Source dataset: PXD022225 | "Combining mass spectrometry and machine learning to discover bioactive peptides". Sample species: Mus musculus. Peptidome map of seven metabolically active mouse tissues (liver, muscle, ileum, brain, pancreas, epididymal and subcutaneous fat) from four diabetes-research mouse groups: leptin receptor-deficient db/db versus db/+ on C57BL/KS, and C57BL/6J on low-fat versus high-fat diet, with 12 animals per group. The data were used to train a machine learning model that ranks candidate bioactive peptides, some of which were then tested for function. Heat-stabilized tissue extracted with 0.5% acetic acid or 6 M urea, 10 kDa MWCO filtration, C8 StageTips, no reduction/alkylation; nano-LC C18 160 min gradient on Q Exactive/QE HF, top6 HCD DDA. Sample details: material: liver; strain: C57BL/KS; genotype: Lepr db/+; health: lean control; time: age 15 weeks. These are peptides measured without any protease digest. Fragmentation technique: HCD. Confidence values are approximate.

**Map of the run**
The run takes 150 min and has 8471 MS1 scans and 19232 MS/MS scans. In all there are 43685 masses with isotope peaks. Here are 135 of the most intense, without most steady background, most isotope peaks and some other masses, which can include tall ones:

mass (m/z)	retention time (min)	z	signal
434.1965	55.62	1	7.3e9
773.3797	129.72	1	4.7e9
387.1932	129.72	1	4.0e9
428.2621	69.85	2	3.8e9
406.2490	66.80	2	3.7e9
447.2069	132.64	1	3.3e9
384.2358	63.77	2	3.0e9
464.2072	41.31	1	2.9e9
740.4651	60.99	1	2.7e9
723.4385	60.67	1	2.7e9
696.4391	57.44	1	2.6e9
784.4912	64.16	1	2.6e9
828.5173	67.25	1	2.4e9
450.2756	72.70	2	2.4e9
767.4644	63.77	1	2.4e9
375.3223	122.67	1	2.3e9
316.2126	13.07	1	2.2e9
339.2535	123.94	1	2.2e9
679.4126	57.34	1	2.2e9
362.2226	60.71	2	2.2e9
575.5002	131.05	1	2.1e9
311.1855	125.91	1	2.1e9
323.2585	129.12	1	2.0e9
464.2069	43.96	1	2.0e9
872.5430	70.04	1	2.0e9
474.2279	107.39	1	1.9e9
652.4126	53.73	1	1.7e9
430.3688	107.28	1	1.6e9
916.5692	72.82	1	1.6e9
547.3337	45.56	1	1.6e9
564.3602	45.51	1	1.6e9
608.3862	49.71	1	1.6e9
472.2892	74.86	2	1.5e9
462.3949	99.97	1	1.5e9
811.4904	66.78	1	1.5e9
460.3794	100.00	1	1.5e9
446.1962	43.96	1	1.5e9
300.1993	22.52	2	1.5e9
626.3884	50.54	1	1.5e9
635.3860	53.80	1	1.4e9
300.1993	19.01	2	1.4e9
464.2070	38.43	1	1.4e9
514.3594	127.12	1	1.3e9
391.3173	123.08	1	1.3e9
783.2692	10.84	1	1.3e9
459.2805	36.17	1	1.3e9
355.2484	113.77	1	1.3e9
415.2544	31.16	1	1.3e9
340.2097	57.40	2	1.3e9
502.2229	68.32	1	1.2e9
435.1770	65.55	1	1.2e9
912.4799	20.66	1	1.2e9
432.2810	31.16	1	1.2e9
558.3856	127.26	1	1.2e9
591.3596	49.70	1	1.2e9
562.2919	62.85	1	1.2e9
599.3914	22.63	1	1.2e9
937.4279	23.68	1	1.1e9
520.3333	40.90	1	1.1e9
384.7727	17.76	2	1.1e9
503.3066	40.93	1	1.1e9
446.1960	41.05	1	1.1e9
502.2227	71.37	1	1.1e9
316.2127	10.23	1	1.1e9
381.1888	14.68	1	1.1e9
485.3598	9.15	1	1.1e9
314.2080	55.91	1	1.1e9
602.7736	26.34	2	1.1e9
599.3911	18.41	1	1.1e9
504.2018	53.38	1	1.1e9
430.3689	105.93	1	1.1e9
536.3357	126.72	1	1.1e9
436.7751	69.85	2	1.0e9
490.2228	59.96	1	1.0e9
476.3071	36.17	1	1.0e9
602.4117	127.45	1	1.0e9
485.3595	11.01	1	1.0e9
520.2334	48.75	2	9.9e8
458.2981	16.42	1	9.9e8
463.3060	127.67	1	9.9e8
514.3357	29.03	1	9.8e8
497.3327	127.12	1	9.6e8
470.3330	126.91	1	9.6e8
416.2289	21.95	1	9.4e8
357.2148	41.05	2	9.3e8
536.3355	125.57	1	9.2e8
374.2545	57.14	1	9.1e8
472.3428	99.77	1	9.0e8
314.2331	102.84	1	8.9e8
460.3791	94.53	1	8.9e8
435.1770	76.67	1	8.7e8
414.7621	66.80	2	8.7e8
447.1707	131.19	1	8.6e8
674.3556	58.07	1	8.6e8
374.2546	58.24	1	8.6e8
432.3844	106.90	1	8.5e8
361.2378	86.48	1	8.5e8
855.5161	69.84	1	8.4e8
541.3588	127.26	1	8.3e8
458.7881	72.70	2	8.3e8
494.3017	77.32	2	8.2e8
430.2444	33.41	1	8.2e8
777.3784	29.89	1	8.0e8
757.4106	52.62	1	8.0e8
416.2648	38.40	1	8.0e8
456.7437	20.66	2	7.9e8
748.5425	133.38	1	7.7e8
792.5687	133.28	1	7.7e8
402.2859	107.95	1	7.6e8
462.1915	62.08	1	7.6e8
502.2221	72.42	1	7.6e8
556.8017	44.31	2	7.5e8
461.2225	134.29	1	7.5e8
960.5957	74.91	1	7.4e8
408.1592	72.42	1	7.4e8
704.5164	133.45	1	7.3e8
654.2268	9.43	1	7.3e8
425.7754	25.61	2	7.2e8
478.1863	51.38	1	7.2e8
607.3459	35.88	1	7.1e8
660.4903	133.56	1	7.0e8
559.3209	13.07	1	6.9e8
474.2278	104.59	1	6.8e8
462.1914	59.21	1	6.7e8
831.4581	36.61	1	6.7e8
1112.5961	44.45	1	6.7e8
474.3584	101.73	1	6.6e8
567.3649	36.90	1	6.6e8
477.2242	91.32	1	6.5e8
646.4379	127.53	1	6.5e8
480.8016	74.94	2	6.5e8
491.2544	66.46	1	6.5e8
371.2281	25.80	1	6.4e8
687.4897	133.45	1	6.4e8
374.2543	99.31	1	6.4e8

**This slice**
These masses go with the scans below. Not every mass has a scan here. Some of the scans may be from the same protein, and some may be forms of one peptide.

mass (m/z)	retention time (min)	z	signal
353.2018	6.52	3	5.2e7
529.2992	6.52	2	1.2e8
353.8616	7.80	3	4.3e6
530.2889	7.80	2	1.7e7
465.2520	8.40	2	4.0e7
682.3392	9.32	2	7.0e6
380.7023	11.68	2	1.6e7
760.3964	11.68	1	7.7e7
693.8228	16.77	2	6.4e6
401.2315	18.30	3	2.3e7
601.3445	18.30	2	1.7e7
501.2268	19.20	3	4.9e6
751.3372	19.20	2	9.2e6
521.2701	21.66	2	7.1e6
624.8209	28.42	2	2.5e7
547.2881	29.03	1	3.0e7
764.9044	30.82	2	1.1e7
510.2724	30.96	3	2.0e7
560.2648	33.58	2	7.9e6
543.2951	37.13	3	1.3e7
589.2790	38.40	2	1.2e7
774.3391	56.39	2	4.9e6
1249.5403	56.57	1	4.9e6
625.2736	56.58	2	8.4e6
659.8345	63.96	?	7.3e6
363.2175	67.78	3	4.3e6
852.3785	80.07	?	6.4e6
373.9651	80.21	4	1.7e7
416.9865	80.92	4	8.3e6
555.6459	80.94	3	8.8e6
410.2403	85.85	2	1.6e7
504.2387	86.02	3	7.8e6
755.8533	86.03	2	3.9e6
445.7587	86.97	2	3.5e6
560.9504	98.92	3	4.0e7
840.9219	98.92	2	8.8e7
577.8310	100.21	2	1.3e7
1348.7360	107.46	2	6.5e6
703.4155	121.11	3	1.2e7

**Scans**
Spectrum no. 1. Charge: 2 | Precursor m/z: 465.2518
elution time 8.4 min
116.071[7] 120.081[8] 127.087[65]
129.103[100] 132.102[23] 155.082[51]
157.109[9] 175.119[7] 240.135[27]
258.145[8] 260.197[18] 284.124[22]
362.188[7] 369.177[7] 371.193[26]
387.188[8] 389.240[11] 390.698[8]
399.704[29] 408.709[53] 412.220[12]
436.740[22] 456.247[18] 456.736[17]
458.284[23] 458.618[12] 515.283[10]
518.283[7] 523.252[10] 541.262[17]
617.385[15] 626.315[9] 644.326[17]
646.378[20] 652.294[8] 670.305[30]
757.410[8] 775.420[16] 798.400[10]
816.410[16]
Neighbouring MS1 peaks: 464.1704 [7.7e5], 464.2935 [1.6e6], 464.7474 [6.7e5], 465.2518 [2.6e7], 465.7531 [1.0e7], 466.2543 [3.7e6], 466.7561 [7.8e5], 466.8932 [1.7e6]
Matches:
- GPEKEEKL (99%)
Explained peaks: a_2 at 127.087, y_1 at 132.102, b_2 at 155.082, int EK-H2O at 240.135, int EK at 258.145, y_2 at 260.197, b_3 at 284.124, int EKE-H2O at 369.177, int EKE at 387.188, y_3 at 389.240, b_7-H2O 2+ at 390.698, b_7 2+ at 399.704, b_4 at 412.220, y_7 2+ at 436.740, prec-H2O 2+ at 456.247, prec-NH3 2+ at 456.736, int KEEK at 515.283, y_4 at 518.283, b_5-H2O at 523.252, b_5 at 541.262, y_5 at 646.378, b_6-H2O at 652.294, b_6 at 670.305, y_6-H2O at 757.410, y_6 at 775.420, b_7 at 798.400

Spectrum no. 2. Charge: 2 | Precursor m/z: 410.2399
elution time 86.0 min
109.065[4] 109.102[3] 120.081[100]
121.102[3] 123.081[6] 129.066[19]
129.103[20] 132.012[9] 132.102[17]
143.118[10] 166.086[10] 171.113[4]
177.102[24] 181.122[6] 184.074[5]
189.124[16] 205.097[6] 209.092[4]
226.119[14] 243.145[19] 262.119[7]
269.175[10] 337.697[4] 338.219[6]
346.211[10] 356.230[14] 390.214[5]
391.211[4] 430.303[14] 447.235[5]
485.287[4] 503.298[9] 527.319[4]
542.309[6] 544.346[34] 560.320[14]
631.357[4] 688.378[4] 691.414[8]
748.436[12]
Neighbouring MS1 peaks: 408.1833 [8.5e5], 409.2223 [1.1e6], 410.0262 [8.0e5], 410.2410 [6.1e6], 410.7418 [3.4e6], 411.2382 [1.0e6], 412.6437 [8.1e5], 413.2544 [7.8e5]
Matches:
- AGFNKLGL (99%)
Explained peaks: F immonium at 120.081, b_2 at 129.066, y_1 at 132.102, y_2-H2O at 171.113, int GF-CO at 177.102, y_2 at 189.124, int GF at 205.097, int NK at 243.145, int FN at 262.119, y_6-NH3 2+ at 337.697, y_6 2+ at 346.211, int NKL at 356.230, int FNK at 390.214, y_4 at 430.303, int GFNK at 447.235, int FNKL at 503.298, y_5-NH3 at 527.319, y_5 at 544.346, b_6 at 631.357, b_7 at 688.378, y_6 at 691.414, y_7 at 748.436

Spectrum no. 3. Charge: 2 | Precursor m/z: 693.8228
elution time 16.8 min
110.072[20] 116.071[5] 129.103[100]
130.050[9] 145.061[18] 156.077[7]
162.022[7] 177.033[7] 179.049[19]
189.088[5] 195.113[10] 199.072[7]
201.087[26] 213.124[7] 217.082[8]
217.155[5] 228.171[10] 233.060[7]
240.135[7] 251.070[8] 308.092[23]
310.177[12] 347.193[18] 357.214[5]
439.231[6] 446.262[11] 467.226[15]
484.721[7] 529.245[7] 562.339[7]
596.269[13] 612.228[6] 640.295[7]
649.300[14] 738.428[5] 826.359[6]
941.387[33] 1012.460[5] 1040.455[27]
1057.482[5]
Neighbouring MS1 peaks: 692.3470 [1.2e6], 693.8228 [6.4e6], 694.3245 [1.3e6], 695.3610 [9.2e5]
Matches:
- DTLHETEDVKEA (99%)
Explained peaks: H immonium at 110.072, a_2 at 189.088, b_2-H2O at 199.072, y_2-H2O at 201.087, b_2 at 217.082, int VK at 228.171, y_3 at 347.193, int VKE at 357.214, a_4 at 439.231, y_4 at 446.262, b_4 at 467.226, y_9 2+ at 529.245, b_5 at 596.269, b_11-H2O 2+ at 640.295, b_11 2+ at 649.300, b_7 at 826.359, b_8 at 941.387, a_9 at 1012.460, b_9 at 1040.455, y_9 at 1057.482

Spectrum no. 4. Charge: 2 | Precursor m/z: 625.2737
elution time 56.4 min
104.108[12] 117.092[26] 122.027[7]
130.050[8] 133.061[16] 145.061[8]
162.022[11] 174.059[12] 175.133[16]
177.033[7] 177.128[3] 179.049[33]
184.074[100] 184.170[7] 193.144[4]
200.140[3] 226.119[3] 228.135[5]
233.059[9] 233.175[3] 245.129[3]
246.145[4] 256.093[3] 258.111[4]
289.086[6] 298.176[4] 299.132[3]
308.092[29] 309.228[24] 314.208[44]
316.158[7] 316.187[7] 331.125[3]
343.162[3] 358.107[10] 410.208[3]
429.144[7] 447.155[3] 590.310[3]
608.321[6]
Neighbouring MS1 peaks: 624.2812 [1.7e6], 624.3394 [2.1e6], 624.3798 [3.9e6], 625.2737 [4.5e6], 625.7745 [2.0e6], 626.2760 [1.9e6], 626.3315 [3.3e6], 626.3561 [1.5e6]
Matches:
- [+42.0106]-MDSASQDINLN (90%)
Explained peaks: y_1 at 133.061, b_1 at 174.059, y_2-H2O at 228.135, y_2 at 246.145, b_2 at 289.086, y_3-NH3 at 343.162, b_3-H2O at 358.107, b_4-H2O at 429.144, b_4 at 447.155

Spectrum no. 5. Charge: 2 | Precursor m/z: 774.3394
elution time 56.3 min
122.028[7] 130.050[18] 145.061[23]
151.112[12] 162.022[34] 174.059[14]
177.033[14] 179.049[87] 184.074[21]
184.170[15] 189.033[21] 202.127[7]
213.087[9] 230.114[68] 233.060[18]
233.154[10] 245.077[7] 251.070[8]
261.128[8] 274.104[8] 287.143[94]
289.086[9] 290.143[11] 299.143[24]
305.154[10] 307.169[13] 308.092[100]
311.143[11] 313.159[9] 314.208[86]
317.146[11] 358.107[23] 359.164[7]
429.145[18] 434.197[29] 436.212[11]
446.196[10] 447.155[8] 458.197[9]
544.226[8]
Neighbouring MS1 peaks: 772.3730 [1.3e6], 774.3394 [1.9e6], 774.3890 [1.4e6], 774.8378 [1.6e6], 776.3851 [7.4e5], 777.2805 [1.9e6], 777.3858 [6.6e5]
Relative to scan 4, the neutral mass is about 298.13 Da heavier. The peaks in common include scan 4's b_1, b_2 and b_4.
Matches:
- [+42.0106]-MDSASQDINLNSPN (90%)
Explained peaks: b_1 at 174.059, y_2-NH3 at 213.087, y_2 at 230.114, b_2 at 289.086, y_3 at 317.146, b_3-H2O at 358.107, b_4-H2O at 429.145, b_4 at 447.155

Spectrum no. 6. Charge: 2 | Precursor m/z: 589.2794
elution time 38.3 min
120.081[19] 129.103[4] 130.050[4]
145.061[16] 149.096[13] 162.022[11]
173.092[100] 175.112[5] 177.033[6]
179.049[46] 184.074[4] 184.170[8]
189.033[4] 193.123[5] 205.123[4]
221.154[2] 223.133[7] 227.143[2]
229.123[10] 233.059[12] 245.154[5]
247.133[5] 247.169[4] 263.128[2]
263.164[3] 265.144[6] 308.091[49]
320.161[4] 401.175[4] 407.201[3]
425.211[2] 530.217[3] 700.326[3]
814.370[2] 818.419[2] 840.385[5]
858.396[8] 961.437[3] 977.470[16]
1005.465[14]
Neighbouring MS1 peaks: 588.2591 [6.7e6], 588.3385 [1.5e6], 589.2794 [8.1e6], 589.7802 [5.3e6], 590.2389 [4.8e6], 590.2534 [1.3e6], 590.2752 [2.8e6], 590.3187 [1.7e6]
Matches:
- DDRIAEGTFPG (80%)
Explained peaks: F immonium at 120.081, y_2 at 173.092, y_3 at 320.161, b_6 at 700.326, b_8-H2O at 840.385, b_8 at 858.396, a_9 at 977.470, b_9 at 1005.465

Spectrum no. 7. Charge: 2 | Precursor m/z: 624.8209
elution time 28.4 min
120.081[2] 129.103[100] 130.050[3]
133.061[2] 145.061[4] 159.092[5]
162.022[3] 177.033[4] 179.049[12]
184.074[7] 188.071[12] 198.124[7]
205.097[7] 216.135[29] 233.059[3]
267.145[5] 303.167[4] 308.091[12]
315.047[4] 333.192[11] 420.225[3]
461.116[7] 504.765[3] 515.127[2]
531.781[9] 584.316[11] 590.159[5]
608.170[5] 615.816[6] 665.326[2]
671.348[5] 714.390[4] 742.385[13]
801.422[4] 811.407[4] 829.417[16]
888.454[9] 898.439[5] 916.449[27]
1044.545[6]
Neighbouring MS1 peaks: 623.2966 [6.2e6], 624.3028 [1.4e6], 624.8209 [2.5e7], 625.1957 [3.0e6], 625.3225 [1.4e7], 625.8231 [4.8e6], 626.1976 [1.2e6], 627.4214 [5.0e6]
Matches:
- [+42.0106]-AGRSAVSASSKW (99%)
Explained peaks: W immonium at 159.092, y_1 at 205.097, int SSK at 303.167, y_2 at 333.192, y_3 at 420.225, b_6 at 584.316, prec-H2O 2+ at 615.816, y_6 at 665.326, b_7 at 671.348, a_8 at 714.390, b_8 at 742.385, a_9 at 801.422, b_9-H2O at 811.407, b_9 at 829.417, a_10 at 888.454, b_10-H2O at 898.439, b_10 at 916.449, b_11 at 1044.545

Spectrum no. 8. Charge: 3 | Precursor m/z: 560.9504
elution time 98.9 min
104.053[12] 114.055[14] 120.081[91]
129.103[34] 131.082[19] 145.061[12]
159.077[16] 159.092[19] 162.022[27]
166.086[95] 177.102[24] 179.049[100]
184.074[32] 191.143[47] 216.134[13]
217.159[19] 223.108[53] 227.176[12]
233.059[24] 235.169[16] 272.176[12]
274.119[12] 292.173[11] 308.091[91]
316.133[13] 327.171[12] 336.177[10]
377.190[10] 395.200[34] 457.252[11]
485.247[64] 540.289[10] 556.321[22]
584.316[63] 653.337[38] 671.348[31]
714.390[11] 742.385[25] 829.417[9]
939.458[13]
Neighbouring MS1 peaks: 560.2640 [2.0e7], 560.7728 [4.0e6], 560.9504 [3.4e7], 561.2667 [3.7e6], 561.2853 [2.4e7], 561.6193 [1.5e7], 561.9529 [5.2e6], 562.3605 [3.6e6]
Against scan 7, the neutral mass is about 432.20 Da heavier. Recurring here: that scan's b_6, b_7, b_8 and b_9.
Matches:
- [+42.0106]-AGRSAVSASSKWLDGF (99%)
Explained peaks: b_1 at 114.055, F immonium at 120.081, int SA-CO at 131.082, int SA at 159.077, W immonium at 159.092, y_1 at 166.086, int SK at 216.134, y_2 at 223.108, b_7-H2O 2+ at 327.171, b_7 2+ at 336.177, a_5 at 457.252, b_5 at 485.247, a_6 at 556.321, b_6 at 584.316, b_7-H2O at 653.337, b_7 at 671.348, a_8 at 714.390, b_8 at 742.385, b_9 at 829.417, y_8 at 939.458

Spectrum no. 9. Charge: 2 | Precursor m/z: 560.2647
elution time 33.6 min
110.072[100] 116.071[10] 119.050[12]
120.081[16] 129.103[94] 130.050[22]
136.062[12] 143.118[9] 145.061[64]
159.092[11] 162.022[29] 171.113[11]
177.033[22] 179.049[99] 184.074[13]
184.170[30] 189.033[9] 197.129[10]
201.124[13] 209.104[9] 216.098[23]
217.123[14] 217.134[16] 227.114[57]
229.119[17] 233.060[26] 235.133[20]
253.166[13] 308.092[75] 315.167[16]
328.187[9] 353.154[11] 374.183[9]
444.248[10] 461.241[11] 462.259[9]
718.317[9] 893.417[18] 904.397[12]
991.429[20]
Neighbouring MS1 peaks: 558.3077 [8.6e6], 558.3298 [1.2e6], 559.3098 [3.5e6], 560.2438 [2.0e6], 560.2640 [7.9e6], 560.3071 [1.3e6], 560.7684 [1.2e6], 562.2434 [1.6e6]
Matches: unassigned

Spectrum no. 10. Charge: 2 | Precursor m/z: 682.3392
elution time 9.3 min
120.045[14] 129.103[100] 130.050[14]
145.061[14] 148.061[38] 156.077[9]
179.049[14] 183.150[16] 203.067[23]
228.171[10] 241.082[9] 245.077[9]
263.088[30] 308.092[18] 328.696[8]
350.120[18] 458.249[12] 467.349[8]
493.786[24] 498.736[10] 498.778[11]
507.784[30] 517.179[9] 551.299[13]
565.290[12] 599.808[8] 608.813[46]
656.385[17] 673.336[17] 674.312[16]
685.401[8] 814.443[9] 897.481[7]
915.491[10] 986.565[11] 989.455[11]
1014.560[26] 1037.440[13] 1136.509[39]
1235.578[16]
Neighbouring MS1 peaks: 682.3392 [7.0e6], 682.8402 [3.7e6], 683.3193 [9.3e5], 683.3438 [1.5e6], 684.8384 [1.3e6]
Matches:
- KVVSRDETVSDE (99%)
Explained peaks: y_1-H2O at 130.050, y_1 at 148.061, int SD at 203.067, b_2 at 228.171, y_2-H2O at 245.077, y_2 at 263.088, y_3 at 350.120, b_8 2+ at 458.249, b_9-H2O 2+ at 498.778, b_9 2+ at 507.784, b_10 2+ at 551.299, b_11-H2O 2+ at 599.808, b_11 2+ at 608.813, prec-H2O 2+ at 673.336, b_6 at 685.401, b_7 at 814.443, b_8-H2O at 897.481, b_8 at 915.491, a_9 at 986.565, b_9 at 1014.560, y_9 at 1037.440, y_10 at 1136.509, y_11 at 1235.578

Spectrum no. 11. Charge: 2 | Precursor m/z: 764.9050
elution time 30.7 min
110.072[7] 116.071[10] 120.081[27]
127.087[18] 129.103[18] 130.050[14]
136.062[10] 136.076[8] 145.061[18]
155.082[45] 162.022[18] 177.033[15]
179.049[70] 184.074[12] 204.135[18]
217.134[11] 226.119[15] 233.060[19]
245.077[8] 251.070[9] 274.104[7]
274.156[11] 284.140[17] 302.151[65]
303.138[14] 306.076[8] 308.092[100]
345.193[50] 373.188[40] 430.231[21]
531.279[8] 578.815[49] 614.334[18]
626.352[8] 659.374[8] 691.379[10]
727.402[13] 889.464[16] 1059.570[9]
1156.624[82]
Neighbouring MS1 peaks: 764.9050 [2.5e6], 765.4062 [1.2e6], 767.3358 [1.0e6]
Matches:
- GPFAPGITEKTPEGK (99%)
Explained peaks: F immonium at 120.081, a_2 at 127.087, y_1-H2O at 129.103, b_2 at 155.082, y_2 at 204.135, int APG at 226.119, a_3 at 274.156, b_3-H2O at 284.140, b_3 at 302.151, a_4 at 345.193, b_4 at 373.188, y_4 at 430.231, y_5 at 531.279, y_11 2+ at 578.815, y_12 2+ at 614.334, int PGITEK at 626.352, y_6 at 659.374, y_8 at 889.464, y_10 at 1059.570, y_11 at 1156.624

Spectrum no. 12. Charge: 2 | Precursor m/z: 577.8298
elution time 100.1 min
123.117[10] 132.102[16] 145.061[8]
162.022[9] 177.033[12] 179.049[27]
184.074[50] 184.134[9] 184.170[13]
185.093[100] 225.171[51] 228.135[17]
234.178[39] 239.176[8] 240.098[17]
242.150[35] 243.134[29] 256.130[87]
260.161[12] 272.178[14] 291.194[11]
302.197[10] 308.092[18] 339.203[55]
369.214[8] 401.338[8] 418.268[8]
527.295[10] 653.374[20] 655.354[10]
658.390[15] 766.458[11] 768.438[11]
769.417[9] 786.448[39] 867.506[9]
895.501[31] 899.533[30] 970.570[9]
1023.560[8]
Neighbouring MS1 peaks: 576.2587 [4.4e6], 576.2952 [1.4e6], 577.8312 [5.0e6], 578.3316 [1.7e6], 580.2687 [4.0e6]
Matches:
- [+42.0106]-AAALQRIEQL (99%)
Explained peaks: y_1 at 132.102, b_2 at 185.093, a_3 at 228.135, y_2-H2O at 242.150, y_2-NH3 at 243.134, b_3 at 256.130, y_2 at 260.161, b_4 at 369.214, int QRIE at 527.295, b_6 at 653.374, y_5 at 658.390, b_7 at 766.458, y_6-H2O at 768.438, y_6-NH3 at 769.417, y_6 at 786.448, a_8 at 867.506, b_8 at 895.501, y_7 at 899.533, y_8 at 970.570, b_9 at 1023.560

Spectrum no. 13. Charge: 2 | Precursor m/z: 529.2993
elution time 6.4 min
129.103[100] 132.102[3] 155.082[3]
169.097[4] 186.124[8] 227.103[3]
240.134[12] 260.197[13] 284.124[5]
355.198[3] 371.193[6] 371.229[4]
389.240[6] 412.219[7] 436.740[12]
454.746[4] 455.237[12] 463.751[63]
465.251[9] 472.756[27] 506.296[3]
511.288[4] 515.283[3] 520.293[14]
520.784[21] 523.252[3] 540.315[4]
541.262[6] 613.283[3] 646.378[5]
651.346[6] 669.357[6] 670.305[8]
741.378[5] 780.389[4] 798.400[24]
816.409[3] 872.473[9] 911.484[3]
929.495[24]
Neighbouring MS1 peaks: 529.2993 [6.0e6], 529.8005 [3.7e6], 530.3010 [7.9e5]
Relative to scan 1, this peptide measures about 128.10 Da heavier. Shared peaks include that scan's y_1, y_2, y_3, y_5 and y_7 2+. Shifted by that mass, divided by the ion's charge: scan 1's b_3 to 412.219 (b_4 here), b_4 to 540.315 (b_5 here), b_5 to 669.357 (b_6 here), b_6 to 798.400 (b_7 here), b_7 2+ to 463.751 (b_8 2+ here).
Matches:
- KGPEKEEKL (99%)
Explained peaks: y_1 at 132.102, int GP at 155.082, b_2-NH3 at 169.097, b_2 at 186.124, int PE at 227.103, y_2 at 260.197, int GPE at 284.124, int PEK at 355.198, y_3-H2O at 371.229, y_3 at 389.240, b_4 at 412.219, y_7 2+ at 436.740, b_8-H2O 2+ at 454.746, b_8-NH3 2+ at 455.237, b_8 2+ at 463.751, y_8 2+ at 465.251, int KEEK at 515.283, prec-H2O 2+ at 520.293, prec-NH3 2+ at 520.784, b_5 at 540.315, int PEKEE at 613.283, y_5 at 646.378, b_6-H2O at 651.346, b_6 at 669.357, int PEKEEK at 741.378, b_7-H2O at 780.389, b_7 at 798.400, y_7 at 872.473, y_8-H2O at 911.484, y_8 at 929.495

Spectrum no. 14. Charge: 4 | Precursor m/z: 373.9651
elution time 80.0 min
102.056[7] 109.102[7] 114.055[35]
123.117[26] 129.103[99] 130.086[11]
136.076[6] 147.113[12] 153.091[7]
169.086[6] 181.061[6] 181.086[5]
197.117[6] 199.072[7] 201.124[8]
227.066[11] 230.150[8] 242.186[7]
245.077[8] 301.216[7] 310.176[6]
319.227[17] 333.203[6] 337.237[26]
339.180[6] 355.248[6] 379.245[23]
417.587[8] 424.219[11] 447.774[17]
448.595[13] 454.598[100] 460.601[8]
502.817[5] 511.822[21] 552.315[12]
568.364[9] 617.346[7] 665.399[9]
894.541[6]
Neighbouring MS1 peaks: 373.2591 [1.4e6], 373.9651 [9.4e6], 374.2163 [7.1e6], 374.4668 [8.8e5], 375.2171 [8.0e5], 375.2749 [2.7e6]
Matches:
- [+42.0106]-AEDIKTKIKNYK (99%)
Explained peaks: E immonium at 102.056, b_1 at 114.055, y_1-H2O at 129.103, y_1-NH3 at 130.086, Y immonium at 136.076, y_1 at 147.113, y_2 at 310.176, y_5 2+ at 333.203, y_9 3+ at 379.245, y_10 3+ at 417.587, y_3 at 424.219, y_7 2+ at 447.774, y_11 3+ at 460.601, y_8-H2O 2+ at 502.817, y_8 2+ at 511.822, y_4 at 552.315, y_9 2+ at 568.364, y_5 at 665.399, y_7 at 894.541

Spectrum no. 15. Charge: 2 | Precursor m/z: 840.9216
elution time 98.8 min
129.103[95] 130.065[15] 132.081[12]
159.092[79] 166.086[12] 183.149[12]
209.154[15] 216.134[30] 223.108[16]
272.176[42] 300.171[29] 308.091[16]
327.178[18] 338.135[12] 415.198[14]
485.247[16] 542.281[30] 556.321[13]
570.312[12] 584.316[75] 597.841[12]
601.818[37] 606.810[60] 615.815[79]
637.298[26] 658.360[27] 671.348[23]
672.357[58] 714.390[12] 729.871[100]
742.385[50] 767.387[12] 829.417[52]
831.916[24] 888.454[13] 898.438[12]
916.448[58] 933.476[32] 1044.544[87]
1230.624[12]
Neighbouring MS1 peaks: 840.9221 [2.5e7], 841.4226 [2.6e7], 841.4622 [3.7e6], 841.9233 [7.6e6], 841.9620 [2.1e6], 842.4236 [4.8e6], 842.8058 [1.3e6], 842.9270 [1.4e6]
The same neutral mass as scan 8, in a different charge state and at about the same time. Shared peaks include scan 8's b_5, b_6, b_7, b_8, b_9, y_1 and y_2.
Matches:
- [+42.0106]-AGRSAVSASSKWLDGF (99%)
Explained peaks: W immonium at 159.092, y_1 at 166.086, int SK at 216.134, y_2 at 223.108, int WL-CO at 272.176, int WL at 300.171, b_3 at 327.178, y_3 at 338.135, int WLD at 415.198, b_5 at 485.247, a_6 at 556.321, b_6 at 584.316, b_12-H2O 2+ at 606.810, b_12 2+ at 615.815, y_5 at 637.298, b_7 at 671.348, b_13 2+ at 672.357, a_8 at 714.390, b_14 2+ at 729.871, b_8 at 742.385, b_9 at 829.417, prec-H2O 2+ at 831.916, a_10 at 888.454, b_10-H2O at 898.438, b_10 at 916.448, b_11 at 1044.544, b_12 at 1230.624

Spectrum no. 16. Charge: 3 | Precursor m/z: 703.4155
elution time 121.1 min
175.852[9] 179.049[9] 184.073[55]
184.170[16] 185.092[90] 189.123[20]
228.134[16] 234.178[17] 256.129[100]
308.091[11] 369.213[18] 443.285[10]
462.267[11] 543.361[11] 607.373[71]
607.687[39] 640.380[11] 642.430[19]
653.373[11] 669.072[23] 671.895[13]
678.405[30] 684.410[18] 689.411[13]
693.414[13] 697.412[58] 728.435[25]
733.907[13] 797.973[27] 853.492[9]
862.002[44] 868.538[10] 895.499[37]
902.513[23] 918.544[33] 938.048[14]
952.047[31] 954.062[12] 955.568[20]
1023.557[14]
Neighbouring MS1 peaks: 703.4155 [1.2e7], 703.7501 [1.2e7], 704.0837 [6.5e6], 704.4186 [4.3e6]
Compared with scan 12, the neutral mass is about 953.58 Da heavier. The peaks in common include scan 12's b_2, b_3, b_4, b_6, b_8 and b_9.
Matches:
- [+42.0106]-AAALQRIEQLSSRVVRVLG (99%)
Explained peaks: b_2 at 185.092, y_2 at 189.123, a_3 at 228.134, b_3 at 256.129, b_4 at 369.213, y_8 2+ at 443.285, y_5 at 543.361, y_11 2+ at 607.373, y_6 at 642.430, b_6 at 653.373, y_12 2+ at 671.895, prec-H2O 3+ at 697.412, y_13 2+ at 728.435, b_13 2+ at 733.907, y_14-NH3 2+ at 797.973, y_15-NH3 2+ at 862.002, y_8-NH3 at 868.538, b_8 at 895.499, b_16-NH3 2+ at 902.513, y_16-NH3 2+ at 918.544, b_17-NH3 2+ at 952.047, y_17-NH3 2+ at 954.062, y_9-NH3 at 955.568, b_9 at 1023.557

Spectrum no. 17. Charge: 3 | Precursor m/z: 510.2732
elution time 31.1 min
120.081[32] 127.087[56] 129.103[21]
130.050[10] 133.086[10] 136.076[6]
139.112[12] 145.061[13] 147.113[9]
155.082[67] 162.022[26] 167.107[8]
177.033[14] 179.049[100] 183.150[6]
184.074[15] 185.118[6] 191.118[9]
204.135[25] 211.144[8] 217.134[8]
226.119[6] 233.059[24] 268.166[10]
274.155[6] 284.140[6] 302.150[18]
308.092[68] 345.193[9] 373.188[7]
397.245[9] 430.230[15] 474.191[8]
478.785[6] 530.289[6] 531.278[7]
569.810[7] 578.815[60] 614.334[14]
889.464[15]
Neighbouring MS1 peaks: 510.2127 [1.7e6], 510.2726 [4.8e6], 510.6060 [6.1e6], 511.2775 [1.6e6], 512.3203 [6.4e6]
The same neutral mass as scan 11, at another charge and at about the same time. The peaks in common include that scan's b_3, b_4, y_2, y_4, y_5, y_8, y_11 2+ and y_12 2+.
Matches:
- GPFAPGITEKTPEGK (99%)
Explained peaks: F immonium at 120.081, a_2 at 127.087, y_1-H2O at 129.103, y_1 at 147.113, b_2 at 155.082, y_2 at 204.135, int APG at 226.119, int PGI at 268.166, a_3 at 274.155, b_3-H2O at 284.140, b_3 at 302.150, a_4 at 345.193, b_4 at 373.188, y_4 at 430.230, y_10 2+ at 530.289, y_5 at 531.278, y_11-H2O 2+ at 569.810, y_11 2+ at 578.815, y_12 2+ at 614.334, y_8 at 889.464

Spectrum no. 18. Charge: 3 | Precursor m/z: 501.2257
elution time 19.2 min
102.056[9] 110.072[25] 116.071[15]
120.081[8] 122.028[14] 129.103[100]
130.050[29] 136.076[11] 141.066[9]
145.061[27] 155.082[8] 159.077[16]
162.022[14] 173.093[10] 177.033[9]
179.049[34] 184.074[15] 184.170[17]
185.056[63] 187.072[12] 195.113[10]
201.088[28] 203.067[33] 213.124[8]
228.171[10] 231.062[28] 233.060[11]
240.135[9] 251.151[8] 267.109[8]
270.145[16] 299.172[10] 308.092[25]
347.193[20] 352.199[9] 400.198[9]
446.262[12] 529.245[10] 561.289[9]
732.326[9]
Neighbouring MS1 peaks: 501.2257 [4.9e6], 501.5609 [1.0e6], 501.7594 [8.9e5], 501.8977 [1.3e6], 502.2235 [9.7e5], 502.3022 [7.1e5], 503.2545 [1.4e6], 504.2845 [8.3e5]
Relative to scan 3, the neutral mass is about 115.02 Da heavier. Shared peaks include that scan's y_3, y_4 and y_9 2+.
Matches:
- DDTLHETEDVKEA (90%)
Explained peaks: E immonium at 102.056, H immonium at 110.072, y_2-H2O at 201.088, a_2 at 203.067, b_2 at 231.062, y_3 at 347.193, int TLH at 352.199, y_4 at 446.262, y_9 2+ at 529.245, y_5 at 561.289

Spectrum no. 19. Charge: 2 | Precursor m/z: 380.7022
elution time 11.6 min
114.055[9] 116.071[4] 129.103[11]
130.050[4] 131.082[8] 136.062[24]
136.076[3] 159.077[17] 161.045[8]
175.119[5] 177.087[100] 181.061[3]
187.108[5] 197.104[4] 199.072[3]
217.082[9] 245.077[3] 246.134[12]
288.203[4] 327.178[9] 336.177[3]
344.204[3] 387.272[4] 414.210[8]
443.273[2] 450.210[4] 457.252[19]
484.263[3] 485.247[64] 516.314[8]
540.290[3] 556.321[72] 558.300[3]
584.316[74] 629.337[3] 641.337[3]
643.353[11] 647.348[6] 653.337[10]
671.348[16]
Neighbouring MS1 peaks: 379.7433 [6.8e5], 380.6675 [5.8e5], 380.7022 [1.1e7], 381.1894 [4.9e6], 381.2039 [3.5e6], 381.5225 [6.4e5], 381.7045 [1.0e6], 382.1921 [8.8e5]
Relative to scan 7, this peptide measures about 488.24 Da lighter. Recurring here: that scan's b_6 and b_7. Shifted by that mass: that scan's y_6 to 177.087 (y_2 here).
Matches:
- [+42.0106]-AGRSAVSA (99%)
Explained peaks: b_1 at 114.055, y_2-H2O at 159.077, y_2 at 177.087, int VS at 187.108, b_3 at 327.178, b_7 2+ at 336.177, b_4 at 414.210, a_5 at 457.252, b_5 at 485.247, a_6 at 556.321, b_6 at 584.316, y_7-H2O at 629.337, a_7 at 643.353, y_7 at 647.348, b_7-H2O at 653.337, b_7 at 671.348

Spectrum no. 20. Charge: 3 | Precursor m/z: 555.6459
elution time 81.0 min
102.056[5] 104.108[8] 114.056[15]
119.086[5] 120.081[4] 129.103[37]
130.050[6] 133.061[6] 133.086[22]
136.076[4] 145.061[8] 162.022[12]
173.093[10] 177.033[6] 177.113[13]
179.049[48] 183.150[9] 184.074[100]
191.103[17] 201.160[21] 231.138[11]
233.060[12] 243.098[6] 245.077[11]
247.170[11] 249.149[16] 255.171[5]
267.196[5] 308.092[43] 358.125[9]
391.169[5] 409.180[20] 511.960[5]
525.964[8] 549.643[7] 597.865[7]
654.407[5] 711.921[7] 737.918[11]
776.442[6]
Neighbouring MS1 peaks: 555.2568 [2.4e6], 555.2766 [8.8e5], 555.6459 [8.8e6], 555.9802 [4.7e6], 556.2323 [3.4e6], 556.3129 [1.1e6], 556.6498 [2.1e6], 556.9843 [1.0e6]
Relative to scan 14, this peptide measures about 172.08 Da heavier. The peaks in common include scan 14's b_1. Shifted by that mass, divided by the ion's charge: that scan's y_8 2+ to 597.865 (y_10 2+ here), y_9 2+ to 654.407 (y_11 2+ here).
Matches:
- [+42.0106]-AEDIKTKIKNYKTA (90%)
Explained peaks: E immonium at 102.056, b_1 at 114.056, Y immonium at 136.076, y_2-H2O at 173.093, y_2 at 191.103, b_2 at 243.098, b_3 at 358.125, prec-H2O 3+ at 549.643, y_10 2+ at 597.865, y_11 2+ at 654.407, y_12 2+ at 711.921, b_12 2+ at 737.918, y_13 2+ at 776.442

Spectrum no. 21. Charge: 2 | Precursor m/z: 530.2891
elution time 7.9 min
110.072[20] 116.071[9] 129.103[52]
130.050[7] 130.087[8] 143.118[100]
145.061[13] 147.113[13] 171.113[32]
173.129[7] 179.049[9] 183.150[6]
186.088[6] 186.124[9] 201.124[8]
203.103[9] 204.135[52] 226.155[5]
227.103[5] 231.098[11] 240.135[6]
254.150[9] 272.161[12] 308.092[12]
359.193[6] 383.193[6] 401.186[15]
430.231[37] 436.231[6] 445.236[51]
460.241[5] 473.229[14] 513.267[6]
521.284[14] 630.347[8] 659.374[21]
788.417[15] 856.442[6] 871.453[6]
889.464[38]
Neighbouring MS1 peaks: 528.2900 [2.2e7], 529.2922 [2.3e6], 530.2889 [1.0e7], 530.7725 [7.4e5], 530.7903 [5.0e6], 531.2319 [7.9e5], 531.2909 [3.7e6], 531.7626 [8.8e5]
Against scan 11, this peptide measures about 469.23 Da lighter. Recurring here: scan 11's y_2, y_4, y_6 and y_8.
Matches:
- GITEKTPEGK (99%)
Explained peaks: y_1-H2O at 129.103, y_1-NH3 at 130.087, a_2 at 143.118, y_1 at 147.113, b_2 at 171.113, y_2-H2O at 186.124, int TE-CO at 203.103, y_2 at 204.135, int PE at 227.103, int TE at 231.098, b_3-H2O at 254.150, b_3 at 272.161, int TEK at 359.193, b_4-H2O at 383.193, y_4 at 430.231, y_8-H2O 2+ at 436.231, y_8 2+ at 445.236, int TEKT at 460.241, y_5-H2O at 513.267, prec-H2O 2+ at 521.284, b_6 at 630.347, y_6 at 659.374, y_7 at 788.417, b_8 at 856.442, y_8-H2O at 871.453, y_8 at 889.464

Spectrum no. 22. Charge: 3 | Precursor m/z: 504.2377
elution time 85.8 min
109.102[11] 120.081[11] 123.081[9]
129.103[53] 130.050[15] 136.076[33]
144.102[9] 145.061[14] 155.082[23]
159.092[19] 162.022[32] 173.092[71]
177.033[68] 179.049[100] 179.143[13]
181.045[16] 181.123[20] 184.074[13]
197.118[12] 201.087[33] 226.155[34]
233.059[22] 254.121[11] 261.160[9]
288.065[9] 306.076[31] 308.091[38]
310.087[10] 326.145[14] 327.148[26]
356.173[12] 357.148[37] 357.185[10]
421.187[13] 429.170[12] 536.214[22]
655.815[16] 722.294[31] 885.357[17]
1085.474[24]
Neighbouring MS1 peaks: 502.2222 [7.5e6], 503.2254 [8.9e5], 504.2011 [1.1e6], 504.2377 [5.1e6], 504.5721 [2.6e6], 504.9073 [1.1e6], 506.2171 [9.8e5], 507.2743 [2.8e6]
Matches:
- AEPKTVYWDRDM (99%)
Explained peaks: Y immonium at 136.076, W immonium at 159.092, a_2 at 173.092, b_2 at 201.087, y_3 at 421.187, y_4 at 536.214, y_10 2+ at 655.815, y_5 at 722.294, y_6 at 885.357, y_8 at 1085.474

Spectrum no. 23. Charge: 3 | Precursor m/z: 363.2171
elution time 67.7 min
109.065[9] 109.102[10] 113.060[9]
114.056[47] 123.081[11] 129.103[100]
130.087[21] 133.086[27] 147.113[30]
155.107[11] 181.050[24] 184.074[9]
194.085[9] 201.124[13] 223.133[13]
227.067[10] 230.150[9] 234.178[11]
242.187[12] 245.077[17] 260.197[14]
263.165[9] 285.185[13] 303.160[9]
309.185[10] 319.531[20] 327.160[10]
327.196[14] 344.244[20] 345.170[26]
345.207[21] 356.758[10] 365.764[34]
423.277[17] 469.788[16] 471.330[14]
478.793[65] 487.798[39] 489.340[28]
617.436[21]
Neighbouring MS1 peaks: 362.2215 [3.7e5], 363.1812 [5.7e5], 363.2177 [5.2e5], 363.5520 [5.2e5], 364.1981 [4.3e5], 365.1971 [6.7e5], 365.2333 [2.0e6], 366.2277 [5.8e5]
Compared with scan 14, the neutral mass is about 405.20 Da lighter. Shared peaks include that scan's b_1 and y_1. Moved by the same mass, divided by the ion's charge: that scan's y_5 to 260.197 (y_2 here), y_7 to 489.340 (y_4 here), y_9 2+ to 365.764 (y_6 2+ here).
Matches:
- [+42.0106]-AEDIKTKIK (99%)
Explained peaks: b_1 at 114.056, y_1-H2O at 129.103, y_1-NH3 at 130.087, y_1 at 147.113, int ED-H2O at 227.067, int KT at 230.150, y_2-H2O at 242.187, int ED at 245.077, y_2 at 260.197, y_6-H2O 2+ at 356.758, y_6 2+ at 365.764, y_7 2+ at 423.277, y_4-H2O at 471.330, y_8-H2O 2+ at 478.793, y_8 2+ at 487.798, y_4 at 489.340, y_5 at 617.436

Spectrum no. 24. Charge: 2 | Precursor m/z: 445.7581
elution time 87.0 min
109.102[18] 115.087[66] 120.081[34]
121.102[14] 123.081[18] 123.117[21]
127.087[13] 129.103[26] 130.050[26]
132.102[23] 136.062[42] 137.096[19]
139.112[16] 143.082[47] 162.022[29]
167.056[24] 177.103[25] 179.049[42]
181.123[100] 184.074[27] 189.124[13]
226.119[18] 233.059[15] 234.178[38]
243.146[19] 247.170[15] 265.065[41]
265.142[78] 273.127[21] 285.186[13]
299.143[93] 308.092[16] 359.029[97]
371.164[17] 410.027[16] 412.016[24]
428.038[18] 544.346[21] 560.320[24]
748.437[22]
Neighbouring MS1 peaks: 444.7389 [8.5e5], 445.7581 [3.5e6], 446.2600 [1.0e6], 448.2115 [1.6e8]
Against scan 2, this peptide measures about 71.04 Da heavier. Shared peaks include that scan's y_1, y_2, y_5 and y_7.
Matches:
- AAGFNKLGL (98%)
Explained peaks: a_2 at 115.087, F immonium at 120.081, y_1 at 132.102, b_2 at 143.082, y_2 at 189.124, y_5 at 544.346, y_7 at 748.437

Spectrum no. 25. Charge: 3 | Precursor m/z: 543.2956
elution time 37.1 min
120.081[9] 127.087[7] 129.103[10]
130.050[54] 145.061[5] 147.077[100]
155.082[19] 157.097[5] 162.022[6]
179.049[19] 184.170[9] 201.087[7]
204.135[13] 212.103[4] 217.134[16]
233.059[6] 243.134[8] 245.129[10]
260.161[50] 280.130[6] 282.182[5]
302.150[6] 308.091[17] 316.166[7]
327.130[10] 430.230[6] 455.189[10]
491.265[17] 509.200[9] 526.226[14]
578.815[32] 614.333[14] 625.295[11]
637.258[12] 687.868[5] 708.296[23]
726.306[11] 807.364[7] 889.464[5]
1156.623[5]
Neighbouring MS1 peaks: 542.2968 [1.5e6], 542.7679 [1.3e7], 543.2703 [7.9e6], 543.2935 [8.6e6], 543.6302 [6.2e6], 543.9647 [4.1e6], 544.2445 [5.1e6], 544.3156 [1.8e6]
Relative to scan 17, the neutral mass is about 99.07 Da heavier. Shared peaks include scan 17's y_2, y_4, y_8, y_11 2+ and y_12 2+.
Matches:
- VGPFAPGITEKTPEGK (90%)
Explained peaks: F immonium at 120.081, a_2 at 129.103, b_2 at 157.097, y_2 at 204.135, y_4 at 430.230, y_14 3+ at 491.265, y_11 2+ at 578.815, y_12 2+ at 614.333, y_13 2+ at 687.868, y_8 at 889.464, y_11 at 1156.623

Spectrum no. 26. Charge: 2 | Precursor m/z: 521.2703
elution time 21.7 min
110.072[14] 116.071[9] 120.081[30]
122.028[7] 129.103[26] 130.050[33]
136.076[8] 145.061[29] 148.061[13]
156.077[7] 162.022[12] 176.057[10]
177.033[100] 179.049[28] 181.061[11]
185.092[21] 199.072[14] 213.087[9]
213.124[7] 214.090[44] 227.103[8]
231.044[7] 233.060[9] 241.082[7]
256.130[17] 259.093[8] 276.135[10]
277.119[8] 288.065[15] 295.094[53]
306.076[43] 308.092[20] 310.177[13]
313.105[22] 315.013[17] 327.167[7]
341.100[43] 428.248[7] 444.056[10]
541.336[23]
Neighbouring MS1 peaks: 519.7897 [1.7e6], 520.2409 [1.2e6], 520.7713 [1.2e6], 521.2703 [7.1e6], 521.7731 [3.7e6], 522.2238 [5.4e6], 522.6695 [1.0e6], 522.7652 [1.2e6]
Matches: none found

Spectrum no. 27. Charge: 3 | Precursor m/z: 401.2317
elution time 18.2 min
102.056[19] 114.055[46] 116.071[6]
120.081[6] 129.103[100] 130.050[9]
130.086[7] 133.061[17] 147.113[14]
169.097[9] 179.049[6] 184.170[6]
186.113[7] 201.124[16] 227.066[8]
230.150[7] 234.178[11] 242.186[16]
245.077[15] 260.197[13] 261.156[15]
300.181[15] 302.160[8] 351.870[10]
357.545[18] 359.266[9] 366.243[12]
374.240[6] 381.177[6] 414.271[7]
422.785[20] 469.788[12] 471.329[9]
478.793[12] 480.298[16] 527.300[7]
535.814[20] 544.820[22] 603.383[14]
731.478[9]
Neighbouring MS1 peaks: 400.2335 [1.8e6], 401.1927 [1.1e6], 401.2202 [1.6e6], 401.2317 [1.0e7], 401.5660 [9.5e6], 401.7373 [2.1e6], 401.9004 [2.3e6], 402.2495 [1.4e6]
Compared with scan 23, the neutral mass is about 114.04 Da heavier. Recurring here: scan 23's b_1. Moved by the same mass, divided by the ion's charge: scan 23's y_1 to 261.156 (y_2 here), y_2 to 374.240 (y_3 here), y_4 to 603.383 (y_5 here), y_5 to 731.478 (y_6 here), y_6 2+ to 422.785 (y_7 2+ here).
Matches:
- [+42.0106]-AEDIKTKIKN (99%)
Explained peaks: E immonium at 102.056, b_1 at 114.055, y_1 at 133.061, y_2 at 261.156, y_6 2+ at 366.243, y_3 at 374.240, y_7-NH3 2+ at 414.271, y_7 2+ at 422.785, int IKTK at 471.329, y_8 2+ at 480.298, y_9-H2O 2+ at 535.814, y_9 2+ at 544.820, y_5 at 603.383, y_6 at 731.478

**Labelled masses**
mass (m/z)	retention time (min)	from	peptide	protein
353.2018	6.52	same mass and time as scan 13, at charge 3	KGPEKEEKL	Nnmt
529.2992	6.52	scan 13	KGPEKEEKL	Nnmt
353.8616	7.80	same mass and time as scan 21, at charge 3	GITEKTPEGK	Plin3
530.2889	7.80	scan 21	GITEKTPEGK	Plin3
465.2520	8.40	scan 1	GPEKEEKL	Nnmt
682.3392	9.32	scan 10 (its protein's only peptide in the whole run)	KVVSRDETVSDE	Cyp3a13 (rests on one peptide)
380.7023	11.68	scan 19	[+42.0106]-AGRSAVSA	Uqcrb
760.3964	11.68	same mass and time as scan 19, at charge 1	[+42.0106]-AGRSAVSA	Uqcrb
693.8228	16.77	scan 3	DTLHETEDVKEA	Uqcrb
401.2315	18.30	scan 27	[+42.0106]-AEDIKTKIKN	Cox6b1
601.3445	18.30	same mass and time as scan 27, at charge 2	[+42.0106]-AEDIKTKIKN	Cox6b1
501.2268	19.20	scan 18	DDTLHETEDVKEA	Uqcrb
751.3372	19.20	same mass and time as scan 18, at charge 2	DDTLHETEDVKEA	Uqcrb
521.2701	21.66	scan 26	unassigned	-
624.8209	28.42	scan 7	[+42.0106]-AGRSAVSASSKW	Uqcrb
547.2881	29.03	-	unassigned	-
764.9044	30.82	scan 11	GPFAPGITEKTPEGK	Plin3
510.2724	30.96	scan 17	GPFAPGITEKTPEGK	Plin3
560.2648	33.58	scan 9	unassigned	-
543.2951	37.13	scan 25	VGPFAPGITEKTPEGK	Plin3
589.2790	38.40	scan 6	DDRIAEGTFPG (uncertain)	Cox6b1, if the peptide is right
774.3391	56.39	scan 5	[+42.0106]-MDSASQDINLNSPN	Tpd52l2
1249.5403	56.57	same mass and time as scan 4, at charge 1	[+42.0106]-MDSASQDINLN	Tpd52l2
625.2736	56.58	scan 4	[+42.0106]-MDSASQDINLN	Tpd52l2
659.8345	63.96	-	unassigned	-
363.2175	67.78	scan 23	[+42.0106]-AEDIKTKIK	Cox6b1
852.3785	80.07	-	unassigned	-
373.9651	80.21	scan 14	[+42.0106]-AEDIKTKIKNYK	Cox6b1
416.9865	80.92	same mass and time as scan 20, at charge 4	[+42.0106]-AEDIKTKIKNYKTA	Cox6b1
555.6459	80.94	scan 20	[+42.0106]-AEDIKTKIKNYKTA	Cox6b1
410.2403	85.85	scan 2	AGFNKLGL	Uqcrb
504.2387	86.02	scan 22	AEPKTVYWDRDM	B2m
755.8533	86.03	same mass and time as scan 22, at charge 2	AEPKTVYWDRDM	B2m
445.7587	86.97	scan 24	AAGFNKLGL	Uqcrb
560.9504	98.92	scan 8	[+42.0106]-AGRSAVSASSKWLDGF	Uqcrb
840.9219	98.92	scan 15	[+42.0106]-AGRSAVSASSKWLDGF	Uqcrb
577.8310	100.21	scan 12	[+42.0106]-AAALQRIEQL	Lactb2
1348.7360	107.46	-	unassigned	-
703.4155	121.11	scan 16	[+42.0106]-AAALQRIEQLSSRVVRVLG	Lactb2

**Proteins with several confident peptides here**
- Scans 1 and 13: 2 peptides of Nicotinamide N-methyltransferase (Nnmt, O55239). These scans cover residues 123-131 of its 264 residues.
- Scans 2, 3, 7, 8, 15, 18, 19 and 24: 7 peptides of Cytochrome b-c1 complex subunit 7 (Uqcrb, Q9D855). These scans cover residues 2-17, 24-32 and 35-47 of its 111 residues.
- Scans 4 and 5: 2 peptides of Tumor protein D54 (Tpd52l2, Q9CYZ2). These scans cover residues 1-14 of its 220 residues.
- Scans 11, 17, 21 and 25: 3 peptides of Perilipin-3 (Plin3, Q9DBG5). These scans cover residues 422-437 of its 437 residues.
- Scans 12 and 16: 2 peptides of Endoribonuclease LACTB2 (Lactb2, Q99KR3). These scans cover residues 2-20 of its 288 residues.
- Scans 14, 20, 23 and 27: 4 peptides of Cytochrome c oxidase subunit 6B1 (Cox6b1, P56391). These scans cover residues 2-15 of its 86 residues. Scan 6 may belong here too.